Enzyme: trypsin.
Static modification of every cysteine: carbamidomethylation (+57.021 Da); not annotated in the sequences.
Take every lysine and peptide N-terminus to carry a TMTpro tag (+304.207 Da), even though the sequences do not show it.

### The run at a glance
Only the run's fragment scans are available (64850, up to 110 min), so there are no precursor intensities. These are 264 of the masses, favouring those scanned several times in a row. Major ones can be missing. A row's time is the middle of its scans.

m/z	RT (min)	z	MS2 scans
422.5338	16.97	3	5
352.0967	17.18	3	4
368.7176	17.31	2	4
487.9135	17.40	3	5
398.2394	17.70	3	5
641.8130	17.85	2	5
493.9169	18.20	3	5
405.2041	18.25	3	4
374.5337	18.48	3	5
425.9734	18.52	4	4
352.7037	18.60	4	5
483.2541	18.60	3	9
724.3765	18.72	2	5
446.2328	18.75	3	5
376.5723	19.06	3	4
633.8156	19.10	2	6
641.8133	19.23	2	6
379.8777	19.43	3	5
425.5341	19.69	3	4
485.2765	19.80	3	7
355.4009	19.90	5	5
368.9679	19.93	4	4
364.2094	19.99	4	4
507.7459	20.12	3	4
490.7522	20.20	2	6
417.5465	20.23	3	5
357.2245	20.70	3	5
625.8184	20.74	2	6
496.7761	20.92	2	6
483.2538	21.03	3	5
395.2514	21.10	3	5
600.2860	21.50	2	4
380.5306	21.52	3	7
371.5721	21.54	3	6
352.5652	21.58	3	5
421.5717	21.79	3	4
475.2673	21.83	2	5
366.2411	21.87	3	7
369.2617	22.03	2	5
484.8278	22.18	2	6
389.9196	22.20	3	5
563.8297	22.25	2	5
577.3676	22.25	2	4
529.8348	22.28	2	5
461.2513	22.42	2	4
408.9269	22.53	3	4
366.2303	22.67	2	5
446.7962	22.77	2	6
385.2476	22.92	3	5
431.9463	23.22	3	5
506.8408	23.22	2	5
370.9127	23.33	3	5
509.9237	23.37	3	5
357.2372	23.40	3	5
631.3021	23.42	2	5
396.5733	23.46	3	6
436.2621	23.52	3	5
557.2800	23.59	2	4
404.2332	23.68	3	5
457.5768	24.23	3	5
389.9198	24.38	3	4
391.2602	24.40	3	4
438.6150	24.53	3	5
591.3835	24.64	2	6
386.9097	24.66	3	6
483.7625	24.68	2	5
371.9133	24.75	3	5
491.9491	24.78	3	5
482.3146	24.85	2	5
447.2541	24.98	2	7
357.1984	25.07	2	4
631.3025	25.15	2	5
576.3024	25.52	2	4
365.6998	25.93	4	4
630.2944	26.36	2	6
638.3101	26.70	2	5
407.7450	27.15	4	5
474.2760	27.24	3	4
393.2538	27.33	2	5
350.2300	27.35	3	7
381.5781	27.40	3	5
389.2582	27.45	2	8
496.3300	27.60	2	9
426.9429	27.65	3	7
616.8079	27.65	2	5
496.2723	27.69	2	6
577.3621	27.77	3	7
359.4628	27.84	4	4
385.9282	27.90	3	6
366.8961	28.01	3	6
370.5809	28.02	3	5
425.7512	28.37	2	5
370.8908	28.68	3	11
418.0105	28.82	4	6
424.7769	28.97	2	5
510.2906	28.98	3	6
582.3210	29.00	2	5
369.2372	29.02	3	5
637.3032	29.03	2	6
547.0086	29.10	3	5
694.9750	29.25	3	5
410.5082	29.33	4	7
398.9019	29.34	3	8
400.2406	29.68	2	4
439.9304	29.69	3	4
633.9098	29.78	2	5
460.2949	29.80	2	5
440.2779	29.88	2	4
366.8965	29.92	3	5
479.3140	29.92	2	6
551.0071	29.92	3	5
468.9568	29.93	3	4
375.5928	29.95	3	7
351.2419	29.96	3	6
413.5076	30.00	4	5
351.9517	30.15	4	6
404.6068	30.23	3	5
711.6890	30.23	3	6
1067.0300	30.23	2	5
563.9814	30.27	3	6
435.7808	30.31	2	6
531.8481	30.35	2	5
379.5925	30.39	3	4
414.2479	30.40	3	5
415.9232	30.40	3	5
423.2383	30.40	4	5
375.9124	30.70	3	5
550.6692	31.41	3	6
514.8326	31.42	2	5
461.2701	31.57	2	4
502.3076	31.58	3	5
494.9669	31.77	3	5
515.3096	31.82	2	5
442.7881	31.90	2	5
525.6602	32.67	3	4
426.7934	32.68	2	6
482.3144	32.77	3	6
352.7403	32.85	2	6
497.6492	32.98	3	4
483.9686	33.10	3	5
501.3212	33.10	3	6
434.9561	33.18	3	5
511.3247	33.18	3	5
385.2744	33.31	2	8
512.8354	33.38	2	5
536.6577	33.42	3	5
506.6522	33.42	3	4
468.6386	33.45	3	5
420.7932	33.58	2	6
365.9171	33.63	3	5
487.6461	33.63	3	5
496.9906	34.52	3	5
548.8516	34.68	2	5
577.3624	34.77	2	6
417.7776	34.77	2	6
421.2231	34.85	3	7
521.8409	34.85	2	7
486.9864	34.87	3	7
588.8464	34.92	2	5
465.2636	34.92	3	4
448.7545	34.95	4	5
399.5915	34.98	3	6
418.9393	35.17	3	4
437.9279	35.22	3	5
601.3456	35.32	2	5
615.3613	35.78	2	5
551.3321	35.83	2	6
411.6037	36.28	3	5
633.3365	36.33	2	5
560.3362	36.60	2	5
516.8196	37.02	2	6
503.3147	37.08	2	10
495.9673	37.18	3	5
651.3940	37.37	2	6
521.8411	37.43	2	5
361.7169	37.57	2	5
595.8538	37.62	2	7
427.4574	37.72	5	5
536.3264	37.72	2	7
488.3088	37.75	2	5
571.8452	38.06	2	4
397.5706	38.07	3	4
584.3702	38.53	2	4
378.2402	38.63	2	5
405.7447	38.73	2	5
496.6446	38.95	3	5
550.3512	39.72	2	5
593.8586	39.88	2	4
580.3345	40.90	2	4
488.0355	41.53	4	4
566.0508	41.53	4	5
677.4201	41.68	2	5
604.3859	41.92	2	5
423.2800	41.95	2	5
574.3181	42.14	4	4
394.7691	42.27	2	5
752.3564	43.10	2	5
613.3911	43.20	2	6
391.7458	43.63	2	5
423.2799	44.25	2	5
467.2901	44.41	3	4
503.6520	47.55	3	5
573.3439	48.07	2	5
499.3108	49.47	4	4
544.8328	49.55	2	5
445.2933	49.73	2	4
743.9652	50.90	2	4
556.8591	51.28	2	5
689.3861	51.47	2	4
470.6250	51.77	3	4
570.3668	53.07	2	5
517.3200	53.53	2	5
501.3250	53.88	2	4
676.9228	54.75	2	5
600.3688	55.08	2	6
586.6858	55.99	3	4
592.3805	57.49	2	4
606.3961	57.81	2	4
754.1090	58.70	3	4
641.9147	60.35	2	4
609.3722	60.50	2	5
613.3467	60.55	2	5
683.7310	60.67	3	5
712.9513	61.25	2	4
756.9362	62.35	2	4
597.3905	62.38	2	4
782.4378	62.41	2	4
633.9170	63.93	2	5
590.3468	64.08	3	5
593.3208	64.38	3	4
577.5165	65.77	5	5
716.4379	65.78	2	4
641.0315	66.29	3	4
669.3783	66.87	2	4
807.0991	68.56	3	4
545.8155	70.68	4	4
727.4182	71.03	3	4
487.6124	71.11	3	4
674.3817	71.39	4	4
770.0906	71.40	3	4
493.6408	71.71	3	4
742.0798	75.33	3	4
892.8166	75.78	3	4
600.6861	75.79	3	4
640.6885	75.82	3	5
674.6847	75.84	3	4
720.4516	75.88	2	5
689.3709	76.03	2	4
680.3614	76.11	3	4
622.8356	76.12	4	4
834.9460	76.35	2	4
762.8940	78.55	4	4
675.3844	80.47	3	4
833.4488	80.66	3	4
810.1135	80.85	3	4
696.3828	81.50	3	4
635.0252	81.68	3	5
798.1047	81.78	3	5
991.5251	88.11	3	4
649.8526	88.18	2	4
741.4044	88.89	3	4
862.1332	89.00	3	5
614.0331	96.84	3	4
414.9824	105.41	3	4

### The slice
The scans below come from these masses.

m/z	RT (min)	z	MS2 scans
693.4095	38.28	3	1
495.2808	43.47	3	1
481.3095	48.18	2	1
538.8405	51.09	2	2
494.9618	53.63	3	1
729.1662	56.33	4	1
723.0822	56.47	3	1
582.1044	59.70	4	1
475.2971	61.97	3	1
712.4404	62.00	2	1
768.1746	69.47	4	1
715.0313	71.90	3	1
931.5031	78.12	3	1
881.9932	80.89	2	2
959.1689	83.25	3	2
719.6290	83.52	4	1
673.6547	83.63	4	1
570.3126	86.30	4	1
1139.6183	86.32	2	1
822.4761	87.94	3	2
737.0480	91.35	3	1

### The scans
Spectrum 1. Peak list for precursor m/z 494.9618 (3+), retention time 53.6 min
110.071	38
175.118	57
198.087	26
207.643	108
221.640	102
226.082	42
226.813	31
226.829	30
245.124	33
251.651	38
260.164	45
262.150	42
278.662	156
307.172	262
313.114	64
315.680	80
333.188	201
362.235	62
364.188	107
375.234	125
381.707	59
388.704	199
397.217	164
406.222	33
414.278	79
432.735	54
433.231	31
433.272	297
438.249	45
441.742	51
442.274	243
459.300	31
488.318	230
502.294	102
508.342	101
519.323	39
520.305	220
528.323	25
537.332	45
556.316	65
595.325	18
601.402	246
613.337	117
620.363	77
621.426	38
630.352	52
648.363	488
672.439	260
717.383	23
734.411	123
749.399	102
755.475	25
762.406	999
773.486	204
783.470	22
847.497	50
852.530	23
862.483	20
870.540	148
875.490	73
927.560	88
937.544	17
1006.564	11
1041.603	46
Peptide matches:
1) HNGPTALILSR (firm)
Peak labels:
307.172 b3++
672.439 y6
601.402 y5
442.274 b1
488.318 y4
773.486 y7
397.217 b5-H2O++
278.662 b2++
870.540 y8
375.234 y3
613.337 b3
221.640 b1++
927.560 y9
414.278 a1
556.316 b2
175.118 y1
432.735 b6-H2O++
441.742 b6++
1041.603 y10
262.150 y2
110.071 immonium H
245.124 y2-NH3
406.222 b5++
433.231 b6-NH3++
528.323 a2
755.475 y7-H2O
852.530 y8-H2O
595.325 b3-H2O

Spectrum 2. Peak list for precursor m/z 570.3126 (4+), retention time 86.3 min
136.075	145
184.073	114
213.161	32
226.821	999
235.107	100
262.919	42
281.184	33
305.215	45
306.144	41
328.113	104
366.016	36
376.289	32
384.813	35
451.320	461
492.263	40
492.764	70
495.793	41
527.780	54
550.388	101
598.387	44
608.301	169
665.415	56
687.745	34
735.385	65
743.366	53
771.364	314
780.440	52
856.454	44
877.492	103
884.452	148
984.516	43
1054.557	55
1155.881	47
Peptide matches:
1) MGDYIVAYALPDDVK (firm)
Peak labels:
451.320 y1
771.364 b4
608.301 b3
884.452 b5
136.075 immonium Y
328.113 int. PDD
877.492 y5
550.388 y2
235.107 int. AY
665.415 y3
1054.557 b7
743.366 a4
780.440 y4
305.215 cleaved tag
856.454 a5
306.144 int. AYA
495.793 y6++
213.161 int. IV

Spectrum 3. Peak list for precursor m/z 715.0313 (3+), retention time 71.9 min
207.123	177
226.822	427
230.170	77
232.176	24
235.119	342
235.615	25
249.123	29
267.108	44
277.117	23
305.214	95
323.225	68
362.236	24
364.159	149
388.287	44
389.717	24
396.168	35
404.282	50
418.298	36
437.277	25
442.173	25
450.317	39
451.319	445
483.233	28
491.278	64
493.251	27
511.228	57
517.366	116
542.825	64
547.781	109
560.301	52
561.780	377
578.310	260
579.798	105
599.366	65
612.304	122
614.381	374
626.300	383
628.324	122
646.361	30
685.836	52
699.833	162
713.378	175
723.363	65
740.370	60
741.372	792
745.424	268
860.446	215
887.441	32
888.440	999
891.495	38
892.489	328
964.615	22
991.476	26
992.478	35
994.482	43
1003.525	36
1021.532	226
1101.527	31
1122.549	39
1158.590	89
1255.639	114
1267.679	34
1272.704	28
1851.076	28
Peptide matches:
1) GESYFPHEFMYK (firm)
Peak labels:
888.440 b5
741.372 b4
451.319 y1
626.300 b8++
561.780 b7++
614.381 y2
235.119 int. PH
892.489 y4
745.424 y3
578.310 b3
1021.532 y5
860.446 a5
207.123 int. PH-CO
713.378 a4
699.833 b9++
364.159 int. PHE
628.324 y7++
1255.639 y7
579.798 y6++
305.214 cleaved tag
1158.590 y6
723.363 b4-H2O
491.278 b2
511.228 int. FPHE
560.301 b3-H2O
267.108 int. HE
1122.549 b7
1003.525 y5-H2O
249.123 int. EF-CO
362.236 b1
277.117 int. EF

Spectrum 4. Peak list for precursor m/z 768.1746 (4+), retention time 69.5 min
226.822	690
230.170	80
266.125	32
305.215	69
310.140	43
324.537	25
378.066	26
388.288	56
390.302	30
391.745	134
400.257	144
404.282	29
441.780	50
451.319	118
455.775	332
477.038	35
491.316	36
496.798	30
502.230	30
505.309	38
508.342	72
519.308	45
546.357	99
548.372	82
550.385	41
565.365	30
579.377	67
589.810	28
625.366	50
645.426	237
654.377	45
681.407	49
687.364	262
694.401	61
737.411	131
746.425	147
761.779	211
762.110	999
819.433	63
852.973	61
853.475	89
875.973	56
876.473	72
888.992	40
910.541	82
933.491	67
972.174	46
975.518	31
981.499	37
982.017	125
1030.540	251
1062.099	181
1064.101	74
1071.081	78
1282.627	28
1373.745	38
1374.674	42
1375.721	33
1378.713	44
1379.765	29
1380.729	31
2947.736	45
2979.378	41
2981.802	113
Peptide matches:
1) GLAVHQVPPDLSGGEAAGEAMLGKR via the M+1 peak (good)
Peak labels:
455.775 b6++
687.364 y18+++
1030.540 y18++
645.426 b4
391.745 b5++
982.017 y17++
546.357 b3
910.541 b6
1071.081 y19-H2O++
876.473 y15++ isotope
305.215 cleaved tag
933.491 y16++
819.433 y14++
875.973 y15++
654.377 y10++
310.140 int. PPD
505.309 b7++
496.798 b7-NH3++

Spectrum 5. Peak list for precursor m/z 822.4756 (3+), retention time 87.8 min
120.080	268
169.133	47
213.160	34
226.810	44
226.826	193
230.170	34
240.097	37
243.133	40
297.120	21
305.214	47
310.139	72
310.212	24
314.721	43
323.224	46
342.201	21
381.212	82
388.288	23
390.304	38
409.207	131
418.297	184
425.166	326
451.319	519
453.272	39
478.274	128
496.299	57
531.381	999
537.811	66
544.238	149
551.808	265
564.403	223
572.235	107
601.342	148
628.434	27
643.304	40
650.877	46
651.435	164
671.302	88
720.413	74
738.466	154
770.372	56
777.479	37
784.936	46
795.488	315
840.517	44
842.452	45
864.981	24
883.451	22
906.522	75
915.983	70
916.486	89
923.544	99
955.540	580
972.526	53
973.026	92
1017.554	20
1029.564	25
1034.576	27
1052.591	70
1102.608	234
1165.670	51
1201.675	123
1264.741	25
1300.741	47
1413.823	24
Peptide matches:
1) IIPPDDFVVLEQGSSLK (firm)
Peak labels:
531.381 b2
955.540 b6
451.319 y1
425.166 int. PPDD
795.488 y5
120.080 immonium F
1102.608 b7
564.403 y2
418.297 b1
651.435 y3
738.466 y4
1201.675 b8
572.235 int. PPDDF
923.544 y6
671.302 int. PPDDFV
906.522 y6-NH3
310.139 int. PPD
1052.591 y7
1165.670 y8
305.214 cleaved tag
1300.741 b9
840.517 b5
243.133 int. LE
453.272 y6-H2O++
390.304 a1
777.479 y5-H2O
213.160 int. VL
1034.576 y7-H2O
628.434 b3
1264.741 y9
1413.823 b10
342.201 int. VLE

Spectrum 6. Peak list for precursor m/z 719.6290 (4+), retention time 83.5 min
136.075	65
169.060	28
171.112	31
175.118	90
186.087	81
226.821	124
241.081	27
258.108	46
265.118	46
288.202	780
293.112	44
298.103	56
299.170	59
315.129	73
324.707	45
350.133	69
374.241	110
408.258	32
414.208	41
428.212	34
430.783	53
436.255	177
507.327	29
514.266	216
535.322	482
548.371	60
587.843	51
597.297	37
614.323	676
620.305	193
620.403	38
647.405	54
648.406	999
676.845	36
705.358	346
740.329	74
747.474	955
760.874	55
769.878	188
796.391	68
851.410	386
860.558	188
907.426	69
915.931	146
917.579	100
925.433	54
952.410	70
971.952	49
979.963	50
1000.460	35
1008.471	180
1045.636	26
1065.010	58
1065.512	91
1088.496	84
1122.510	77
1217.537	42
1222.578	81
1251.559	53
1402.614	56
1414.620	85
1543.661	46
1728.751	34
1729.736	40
Peptide matches:
1) MVLVLGQEYEGLPDAARDPNDLR (firm)
Peak labels:
648.406 b3
747.474 b4
288.202 y2
614.323 y5
535.322 b2
851.410 y15++
705.358 y13++
514.266 y9++
620.305 y11++
769.878 y14++
860.558 b5
1008.471 y18++
436.255 b1
915.931 y16++
917.579 b6
1065.512 y19++ isotope
175.118 y1
186.087 int. GQ
1222.578 y11-NH3
315.129 int. GQE
350.133 int. YEG
907.426 y16-NH3++
136.075 immonium Y
299.170 int. LGQ
1065.010 y19++
760.874 y14-H2O++
979.963 y17++
265.118 int. EY-CO
258.108 int. QE
293.112 int. EY
414.208 int. DAAR
597.297 y5-NH3
676.845 y12++
428.212 int. LGQE
408.258 a1
171.112 int. LG
507.327 a2
1045.636 b7

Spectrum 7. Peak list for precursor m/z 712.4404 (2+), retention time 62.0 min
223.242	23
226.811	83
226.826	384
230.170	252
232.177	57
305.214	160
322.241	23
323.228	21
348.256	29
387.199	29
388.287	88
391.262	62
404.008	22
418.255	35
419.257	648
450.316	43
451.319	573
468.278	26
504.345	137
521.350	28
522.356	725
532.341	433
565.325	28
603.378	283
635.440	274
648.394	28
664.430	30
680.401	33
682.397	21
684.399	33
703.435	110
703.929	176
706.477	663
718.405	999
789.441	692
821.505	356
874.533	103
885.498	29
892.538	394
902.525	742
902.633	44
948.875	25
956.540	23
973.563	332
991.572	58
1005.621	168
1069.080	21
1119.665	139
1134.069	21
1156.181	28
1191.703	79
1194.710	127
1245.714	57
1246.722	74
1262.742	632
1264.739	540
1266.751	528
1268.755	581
Peptide matches:
1) NIADAIAK (firm)
Peak labels:
718.405 b4
902.525 b6
522.356 y2
789.441 b5
706.477 y4
419.257 b1
451.319 y1
532.341 b2
892.538 y6
821.505 y5
973.563 b7
603.378 b3
635.440 y3
703.929 p-NH3++
1005.621 y7
305.214 cleaved tag
504.345 a2
703.435 p-H2O++
874.533 y6-H2O
391.262 a1
885.498 b6-NH3
956.540 b7-NH3

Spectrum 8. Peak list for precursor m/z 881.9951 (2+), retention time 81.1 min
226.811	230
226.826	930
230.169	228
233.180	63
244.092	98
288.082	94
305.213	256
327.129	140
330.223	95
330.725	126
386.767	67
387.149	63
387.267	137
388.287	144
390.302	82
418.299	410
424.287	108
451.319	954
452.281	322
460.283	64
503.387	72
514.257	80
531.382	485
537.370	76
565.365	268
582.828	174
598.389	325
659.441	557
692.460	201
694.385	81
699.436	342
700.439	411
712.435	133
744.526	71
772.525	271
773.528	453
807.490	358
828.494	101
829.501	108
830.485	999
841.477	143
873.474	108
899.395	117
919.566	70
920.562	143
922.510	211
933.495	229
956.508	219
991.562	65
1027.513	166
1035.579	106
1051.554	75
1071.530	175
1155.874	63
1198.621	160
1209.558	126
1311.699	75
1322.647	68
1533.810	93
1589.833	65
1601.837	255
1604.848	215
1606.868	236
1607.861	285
Peptide matches:
1) FIFEN(+0.98)DLQK (firm)
Peak labels:
451.319 y1
807.490 y4
452.281 b1
565.365 b2
305.213 cleaved tag
956.508 b5
922.510 y5
692.460 y3
1071.530 b6
1198.621 y7
841.477 b4
712.435 b3
424.287 a1
873.474 p-NH3++
537.370 a2
1311.699 y8
1051.554 y6

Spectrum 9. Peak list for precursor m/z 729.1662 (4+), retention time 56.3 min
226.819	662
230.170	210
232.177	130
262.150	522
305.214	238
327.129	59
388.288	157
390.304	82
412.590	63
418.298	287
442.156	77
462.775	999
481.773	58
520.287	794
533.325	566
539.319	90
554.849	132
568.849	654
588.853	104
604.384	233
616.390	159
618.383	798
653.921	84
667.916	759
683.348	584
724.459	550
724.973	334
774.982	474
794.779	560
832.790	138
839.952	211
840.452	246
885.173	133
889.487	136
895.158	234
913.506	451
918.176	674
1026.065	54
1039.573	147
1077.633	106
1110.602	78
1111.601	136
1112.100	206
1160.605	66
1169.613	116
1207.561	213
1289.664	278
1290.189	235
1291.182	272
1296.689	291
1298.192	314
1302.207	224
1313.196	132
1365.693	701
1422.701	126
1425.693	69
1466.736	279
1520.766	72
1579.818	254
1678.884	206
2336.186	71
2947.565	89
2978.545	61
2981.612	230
Peptide matches:
1) IDGNKVVLTPNDDTKESR (firm)
Peak labels:
462.775 y5++
618.383 b6++
520.287 y6++
667.916 b7++
1365.693 y9
568.849 b5++
683.348 y9++
533.325 b2
724.459 b8++
262.150 y2
774.982 b9++
418.298 b1
1466.736 y10
1579.818 y11
840.452 y12++ isotope
305.214 cleaved tag
839.952 y12++
1678.884 y12
1039.573 y6
832.790 y17+++
889.487 y13++
390.304 a1
442.156 int. PNDD
327.129 int. PND

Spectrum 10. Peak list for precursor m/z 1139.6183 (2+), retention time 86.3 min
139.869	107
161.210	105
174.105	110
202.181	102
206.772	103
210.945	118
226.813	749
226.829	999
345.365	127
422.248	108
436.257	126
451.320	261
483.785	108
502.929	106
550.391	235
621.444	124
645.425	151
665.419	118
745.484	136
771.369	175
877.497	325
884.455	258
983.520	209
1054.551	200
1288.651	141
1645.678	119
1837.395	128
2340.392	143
Same neutral mass as scan 2, in a different charge state and at about the same time. Shared peaks include that scan's b4, b5, b7, y1, y2, y3 and y5.
Peptide matches:
1) MGDYIVAYALPDDVK (firm)
Peak labels:
877.497 y5
451.320 y1
884.455 b5
550.391 y2
983.520 b6
1054.551 b7
771.369 b4
1288.651 b9
436.257 b1
665.419 y3

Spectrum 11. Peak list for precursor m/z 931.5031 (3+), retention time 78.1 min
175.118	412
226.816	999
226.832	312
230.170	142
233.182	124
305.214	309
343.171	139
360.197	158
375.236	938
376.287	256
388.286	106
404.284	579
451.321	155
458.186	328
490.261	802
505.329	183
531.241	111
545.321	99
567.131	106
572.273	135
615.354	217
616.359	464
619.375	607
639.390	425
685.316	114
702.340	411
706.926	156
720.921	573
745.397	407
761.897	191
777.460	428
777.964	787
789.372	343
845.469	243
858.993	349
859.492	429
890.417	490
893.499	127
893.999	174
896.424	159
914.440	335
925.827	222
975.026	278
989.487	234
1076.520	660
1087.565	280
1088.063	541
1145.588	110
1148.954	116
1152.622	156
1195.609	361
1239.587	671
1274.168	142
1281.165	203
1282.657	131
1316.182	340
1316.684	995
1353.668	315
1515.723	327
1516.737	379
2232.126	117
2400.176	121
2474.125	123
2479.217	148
Peptide matches:
1) VTNPEKYLYSVTSPDDSLR (firm)
Peak labels:
375.236 y3
490.261 y4
777.964 b8++ isotope
1239.587 y11
1076.520 y10
619.375 b3
404.284 b1
720.921 b7++
1088.063 y16++ isotope
890.417 y8
859.492 b9++ isotope
777.460 b8++
639.390 b6++
175.118 y1
702.340 y6
1516.737 y13 isotope
858.993 b9++
789.372 y7
1515.723 y13
305.214 cleaved tag
1087.565 y16++
376.287 a1
845.469 b5
989.487 y9
925.827 p-NH3+++
505.329 b2
893.999 b10-NH3++
893.499 b10-H2O++
685.316 y6-NH3

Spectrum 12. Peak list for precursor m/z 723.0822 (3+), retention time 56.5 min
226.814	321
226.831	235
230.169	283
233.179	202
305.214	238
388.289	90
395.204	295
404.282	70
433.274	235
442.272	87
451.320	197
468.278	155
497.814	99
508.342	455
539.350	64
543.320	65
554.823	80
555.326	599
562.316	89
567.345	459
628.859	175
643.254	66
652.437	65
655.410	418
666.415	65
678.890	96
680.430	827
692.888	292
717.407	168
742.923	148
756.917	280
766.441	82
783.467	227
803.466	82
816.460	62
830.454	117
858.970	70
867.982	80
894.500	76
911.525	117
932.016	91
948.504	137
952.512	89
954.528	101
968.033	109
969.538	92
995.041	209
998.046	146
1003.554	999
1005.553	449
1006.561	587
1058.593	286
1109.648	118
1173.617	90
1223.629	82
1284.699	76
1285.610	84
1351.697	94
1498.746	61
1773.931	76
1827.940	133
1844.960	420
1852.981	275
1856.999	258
Peptide matches:
1) QEKDFQQFGK (firm)
Peak labels:
555.326 b4++
508.342 y2
655.410 y3
692.888 b6++
1058.593 y6
756.917 b7++
305.214 cleaved tag
433.274 b1
783.467 y4
451.320 y1
628.859 b5++
717.407 p-NH3+++
1109.648 b4
911.525 y5
830.454 b8++
497.814 b3++
1173.617 y7
562.316 b2
766.441 y4-NH3
803.466 y8++
867.982 y9++
894.500 y5-NH3
858.970 b9++

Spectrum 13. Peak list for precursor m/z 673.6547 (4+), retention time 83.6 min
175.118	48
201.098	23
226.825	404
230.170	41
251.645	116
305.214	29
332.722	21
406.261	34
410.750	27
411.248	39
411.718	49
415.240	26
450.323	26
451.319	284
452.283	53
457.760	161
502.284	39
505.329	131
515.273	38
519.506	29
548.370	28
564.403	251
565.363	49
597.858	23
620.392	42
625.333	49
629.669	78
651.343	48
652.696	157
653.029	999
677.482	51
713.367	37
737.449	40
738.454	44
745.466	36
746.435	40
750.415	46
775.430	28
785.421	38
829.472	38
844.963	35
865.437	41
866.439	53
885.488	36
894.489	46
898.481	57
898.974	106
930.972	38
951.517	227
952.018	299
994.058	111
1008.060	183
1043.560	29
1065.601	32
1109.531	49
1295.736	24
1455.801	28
Peptide matches:
1) TVPYEVAEIRPQ(+0.98)VGGIIIK (fair)
Peak labels:
952.018 b15++ isotope
451.319 y1
564.403 y2
951.517 b15++
1008.060 b16++
505.329 b2
677.482 y3
894.489 b5
885.488 b13-H2O++
844.963 b12++
406.261 b1
305.214 cleaved tag

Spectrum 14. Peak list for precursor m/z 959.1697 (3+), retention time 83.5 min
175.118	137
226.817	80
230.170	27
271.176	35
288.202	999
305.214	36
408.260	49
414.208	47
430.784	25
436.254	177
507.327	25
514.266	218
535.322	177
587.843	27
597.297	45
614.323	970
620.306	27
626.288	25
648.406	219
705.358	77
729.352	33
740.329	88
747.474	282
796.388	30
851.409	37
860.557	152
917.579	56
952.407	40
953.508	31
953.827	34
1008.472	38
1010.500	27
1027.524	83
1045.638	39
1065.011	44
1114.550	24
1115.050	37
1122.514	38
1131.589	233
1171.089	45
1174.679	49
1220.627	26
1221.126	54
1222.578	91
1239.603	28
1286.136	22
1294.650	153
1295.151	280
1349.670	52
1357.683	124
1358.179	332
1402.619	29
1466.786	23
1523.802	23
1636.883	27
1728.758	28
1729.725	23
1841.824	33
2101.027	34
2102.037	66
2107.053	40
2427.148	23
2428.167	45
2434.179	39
Same neutral mass as scan 6, in a different charge state and at about the same time. The peaks in common include that scan's y2, y5, y9++, y11++, y13++, y15++, y18++ and y19++.
Peptide matches:
1) MVLVLGQEYEGLPDAARDPNDLR (firm)
Peak labels:
288.202 y2
614.323 y5
747.474 b4
1295.151 b21++ isotope
1131.589 b18++
648.406 b3
514.266 y9++
436.254 b1
535.322 b2
1294.650 b21++
860.557 b5
175.118 y1
1222.578 y11-NH3
1027.524 y9
705.358 y13++
917.579 b6
1221.126 y22++ isotope
1174.679 b8
408.260 a1
414.208 int. DAAR
597.297 y5-NH3
1171.089 y21++
1065.011 y19++
1045.638 b7
1008.472 y18++
851.409 y15++
1115.050 y20++ isotope
305.214 cleaved tag
271.176 y2-NH3
729.352 y6
1239.603 y11
1636.883 b12
620.306 y11++
1010.500 y9-NH3
1220.627 y22++
626.288 int. PDAARD
507.327 a2
1114.550 y20++
1466.786 b10
1523.802 b11
1286.136 b21-NH3++

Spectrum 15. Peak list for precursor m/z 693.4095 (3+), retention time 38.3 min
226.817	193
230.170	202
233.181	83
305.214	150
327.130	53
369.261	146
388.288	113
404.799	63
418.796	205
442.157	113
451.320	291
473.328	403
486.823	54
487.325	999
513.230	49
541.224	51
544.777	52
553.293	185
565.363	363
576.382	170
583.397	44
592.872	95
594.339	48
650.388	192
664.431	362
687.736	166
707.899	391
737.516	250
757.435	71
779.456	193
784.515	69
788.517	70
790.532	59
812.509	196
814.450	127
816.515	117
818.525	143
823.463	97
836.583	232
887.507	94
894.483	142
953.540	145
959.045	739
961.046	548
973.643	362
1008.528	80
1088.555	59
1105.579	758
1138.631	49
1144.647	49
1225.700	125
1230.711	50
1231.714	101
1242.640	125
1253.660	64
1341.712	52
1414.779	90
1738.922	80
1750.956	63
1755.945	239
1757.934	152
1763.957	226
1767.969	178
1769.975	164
Peptide matches:
1) KVHPNDDVNK (firm)
Peak labels:
487.325 b3++
1105.579 y7
707.899 b7++
565.363 y2
664.431 y3
973.643 b3
451.320 y1
737.516 b1
836.583 b2
418.796 b2++
779.456 y4
650.388 b6++
553.293 y7++
687.736 p-NH3+++
305.214 cleaved tag
369.261 b1++
894.483 y5
814.450 b9++
1242.640 y8
442.157 int. PNDD
592.872 b5++
1414.779 b7
1008.528 y6
757.435 b8++
1088.555 y7-NH3
327.130 int. PND
544.777 y7-NH3++
1341.712 y9
541.224 int. PNDDV

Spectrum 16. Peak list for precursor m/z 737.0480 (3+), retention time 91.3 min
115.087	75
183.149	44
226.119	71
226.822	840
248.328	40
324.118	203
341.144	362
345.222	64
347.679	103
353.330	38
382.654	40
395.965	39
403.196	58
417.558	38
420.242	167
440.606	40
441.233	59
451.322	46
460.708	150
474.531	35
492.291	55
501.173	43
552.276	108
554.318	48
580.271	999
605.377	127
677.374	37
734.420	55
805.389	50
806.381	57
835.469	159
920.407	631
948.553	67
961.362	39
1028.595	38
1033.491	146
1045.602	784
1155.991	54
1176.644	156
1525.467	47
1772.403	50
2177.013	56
Peptide matches:
1) DCPQDIMPLTELFVAR (firm)
Peak labels:
580.271 b2
1045.602 y9
920.407 b5
341.144 int. PQD
420.242 b1
835.469 y7
1176.644 y10
1033.491 b6
605.377 y5
552.276 a2
226.119 int. PQ
948.553 y8
345.222 y3
441.233 int. PLTE
492.291 y4
734.420 y6
805.389 b4
554.318 int. PLTEL
501.173 int. CPQD

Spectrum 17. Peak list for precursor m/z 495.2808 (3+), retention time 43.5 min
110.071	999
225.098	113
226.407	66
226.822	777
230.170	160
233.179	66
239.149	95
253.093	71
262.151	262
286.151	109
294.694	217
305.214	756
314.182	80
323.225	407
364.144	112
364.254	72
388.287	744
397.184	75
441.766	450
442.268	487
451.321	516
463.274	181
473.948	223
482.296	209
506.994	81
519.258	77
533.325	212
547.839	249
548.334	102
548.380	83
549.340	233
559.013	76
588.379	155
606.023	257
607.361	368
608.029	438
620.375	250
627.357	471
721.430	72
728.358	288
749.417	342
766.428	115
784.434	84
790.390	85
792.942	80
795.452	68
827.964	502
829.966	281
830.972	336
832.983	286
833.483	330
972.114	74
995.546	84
Peptide matches:
1) MIAEM(+15.99)HK (firm)
Peak labels:
110.071 immonium H
305.214 cleaved tag
451.321 y1
749.417 b4
620.375 b3
549.340 b2
473.948 p-CH4SO+++
294.694 y2++
588.379 y2

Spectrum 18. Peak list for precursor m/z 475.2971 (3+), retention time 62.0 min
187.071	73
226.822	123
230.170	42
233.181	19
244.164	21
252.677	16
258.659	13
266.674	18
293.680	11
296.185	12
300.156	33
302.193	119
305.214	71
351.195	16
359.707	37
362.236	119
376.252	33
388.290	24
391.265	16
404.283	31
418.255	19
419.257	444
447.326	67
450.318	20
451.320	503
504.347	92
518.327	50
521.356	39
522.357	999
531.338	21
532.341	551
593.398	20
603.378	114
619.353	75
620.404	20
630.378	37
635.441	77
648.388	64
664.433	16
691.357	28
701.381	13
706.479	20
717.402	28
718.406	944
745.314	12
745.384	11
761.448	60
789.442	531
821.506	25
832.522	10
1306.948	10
The same neutral mass as scan 7, in a different charge state and at about the same time. Recurring here: that scan's b3, b4, b5, y1, y2, y3, y4 and y5.
Peptide matches:
1) NIADAIAK (firm)
Peak labels:
522.357 y2
718.406 b4
532.341 b2
789.442 b5
451.320 y1
419.257 b1
603.378 b3
504.347 a2
635.441 y3
187.071 int. AD
305.214 cleaved tag
761.448 a5
300.156 int. IAD
821.506 y5
706.479 y4
391.265 a1
701.381 b4-NH3

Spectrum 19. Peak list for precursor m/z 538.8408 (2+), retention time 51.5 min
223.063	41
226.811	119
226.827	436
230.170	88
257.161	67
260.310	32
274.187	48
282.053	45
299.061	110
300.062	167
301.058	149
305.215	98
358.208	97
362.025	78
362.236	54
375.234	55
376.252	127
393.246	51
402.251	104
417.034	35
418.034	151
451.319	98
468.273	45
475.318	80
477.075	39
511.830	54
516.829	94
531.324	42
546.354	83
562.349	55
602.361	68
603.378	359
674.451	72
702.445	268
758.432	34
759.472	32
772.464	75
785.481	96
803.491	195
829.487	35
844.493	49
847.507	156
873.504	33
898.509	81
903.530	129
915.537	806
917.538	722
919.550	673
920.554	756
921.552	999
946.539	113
Peptide matches:
1) GLAGVTVR (firm)
Peak labels:
603.378 b4
702.445 b5
803.491 b6
305.215 cleaved tag
358.208 y3-NH3
785.481 b6-H2O
546.354 b3
475.318 b2
674.451 a5
602.361 y6
257.161 y2-NH3
375.234 y3
362.236 b1
274.187 y2
531.324 y5

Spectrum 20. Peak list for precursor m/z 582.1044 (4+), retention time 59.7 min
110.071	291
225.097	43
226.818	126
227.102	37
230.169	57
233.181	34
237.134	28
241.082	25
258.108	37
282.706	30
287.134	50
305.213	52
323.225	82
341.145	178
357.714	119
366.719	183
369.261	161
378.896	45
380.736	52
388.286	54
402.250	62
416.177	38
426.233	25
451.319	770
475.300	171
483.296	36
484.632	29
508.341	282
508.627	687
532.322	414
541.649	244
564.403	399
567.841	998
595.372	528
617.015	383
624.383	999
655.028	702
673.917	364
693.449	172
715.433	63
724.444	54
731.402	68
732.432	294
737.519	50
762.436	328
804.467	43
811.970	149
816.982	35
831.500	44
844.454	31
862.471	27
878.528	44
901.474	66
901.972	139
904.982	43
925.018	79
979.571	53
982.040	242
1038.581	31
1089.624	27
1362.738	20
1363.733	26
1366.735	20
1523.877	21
Peptide matches:
1) KPDNALVTGQELK (firm)
Peak labels:
624.383 b6++
567.841 b5++
451.319 y1
532.322 b4++
564.403 y2
673.917 b7++
693.449 y3
475.300 b3++
369.261 b1++
715.433 b8-H2O++
402.250 y4-H2O++
724.444 b8++
979.571 y6
305.213 cleaved tag
287.134 int. TGQ
737.519 b1
878.528 y5
416.177 int. TGQE
258.108 int. QE
816.982 b10++
282.706 y2++

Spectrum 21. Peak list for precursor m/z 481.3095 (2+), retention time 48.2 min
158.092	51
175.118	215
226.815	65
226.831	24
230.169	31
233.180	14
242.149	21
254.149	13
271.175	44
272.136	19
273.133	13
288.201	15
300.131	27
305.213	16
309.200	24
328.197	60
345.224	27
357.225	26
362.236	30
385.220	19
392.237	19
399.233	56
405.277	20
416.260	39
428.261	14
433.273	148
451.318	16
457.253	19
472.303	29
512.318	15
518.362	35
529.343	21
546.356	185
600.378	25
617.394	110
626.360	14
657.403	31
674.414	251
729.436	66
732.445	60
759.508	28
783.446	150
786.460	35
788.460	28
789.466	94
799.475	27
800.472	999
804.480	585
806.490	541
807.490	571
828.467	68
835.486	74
Peptide matches:
1) GAIAGLR (firm)
Peak labels:
674.414 b5
175.118 y1
546.356 b3
433.273 b2
617.394 b4
328.197 y3-NH3
399.233 y4-NH3
158.092 y1-NH3
271.175 y2-NH3
416.260 y4
518.362 a3
362.236 b1
472.303 p-H2O++
345.224 y3
600.378 y6
529.343 y5
242.149 int. IAG
405.277 a2
305.213 cleaved tag
288.201 y2
512.318 y5-NH3

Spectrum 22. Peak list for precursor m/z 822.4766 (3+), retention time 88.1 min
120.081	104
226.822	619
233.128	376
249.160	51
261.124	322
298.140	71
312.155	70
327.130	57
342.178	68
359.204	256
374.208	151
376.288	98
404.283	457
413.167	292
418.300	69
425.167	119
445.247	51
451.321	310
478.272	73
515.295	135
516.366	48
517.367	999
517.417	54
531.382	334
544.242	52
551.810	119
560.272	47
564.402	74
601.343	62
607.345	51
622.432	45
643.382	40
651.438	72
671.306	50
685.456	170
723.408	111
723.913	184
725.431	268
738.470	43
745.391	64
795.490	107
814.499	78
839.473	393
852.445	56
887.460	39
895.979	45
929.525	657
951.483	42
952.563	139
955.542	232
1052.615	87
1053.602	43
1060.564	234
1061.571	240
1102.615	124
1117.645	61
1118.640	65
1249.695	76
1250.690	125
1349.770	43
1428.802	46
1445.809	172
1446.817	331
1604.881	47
The same precursor as scan 5 and at about the same time. Shared peaks include scan 5's b2, b6, b7, y1, y2, y3, y4 and y5.
Peptide matches:
1) IIPPDDFVVLEQGSSLK (good)
Peak labels:
531.382 b2
451.321 y1
955.542 b6
1102.615 b7
795.490 y5
120.081 immonium F
564.402 y2
651.438 y3
418.300 b1
738.470 y4

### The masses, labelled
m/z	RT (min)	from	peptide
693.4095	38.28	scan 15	KVHPNDDVNK
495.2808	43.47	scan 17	MIAEM(+15.99)HK
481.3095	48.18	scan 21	GAIAGLR
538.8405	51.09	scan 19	GLAGVTVR
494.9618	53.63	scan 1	HNGPTALILSR
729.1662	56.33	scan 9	IDGNKVVLTPNDDTKESR
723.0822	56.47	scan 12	QEKDFQQFGK
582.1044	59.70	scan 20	KPDNALVTGQELK
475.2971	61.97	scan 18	NIADAIAK
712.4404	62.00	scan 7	NIADAIAK
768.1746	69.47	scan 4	GLAVHQVPPDLSGGEAAGEAMLGKR via the M+1 peak
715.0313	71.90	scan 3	GESYFPHEFMYK
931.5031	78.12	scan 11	VTNPEKYLYSVTSPDDSLR
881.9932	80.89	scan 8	FIFEN(+0.98)DLQK
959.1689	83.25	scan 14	MVLVLGQEYEGLPDAARDPNDLR
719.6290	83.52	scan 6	MVLVLGQEYEGLPDAARDPNDLR
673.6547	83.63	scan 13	TVPYEVAEIRPQ(+0.98)VGGIIIK (uncertain)
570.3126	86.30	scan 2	MGDYIVAYALPDDVK
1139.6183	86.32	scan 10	MGDYIVAYALPDDVK
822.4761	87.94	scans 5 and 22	IIPPDDFVVLEQGSSLK
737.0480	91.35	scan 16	DCPQDIMPLTELFVAR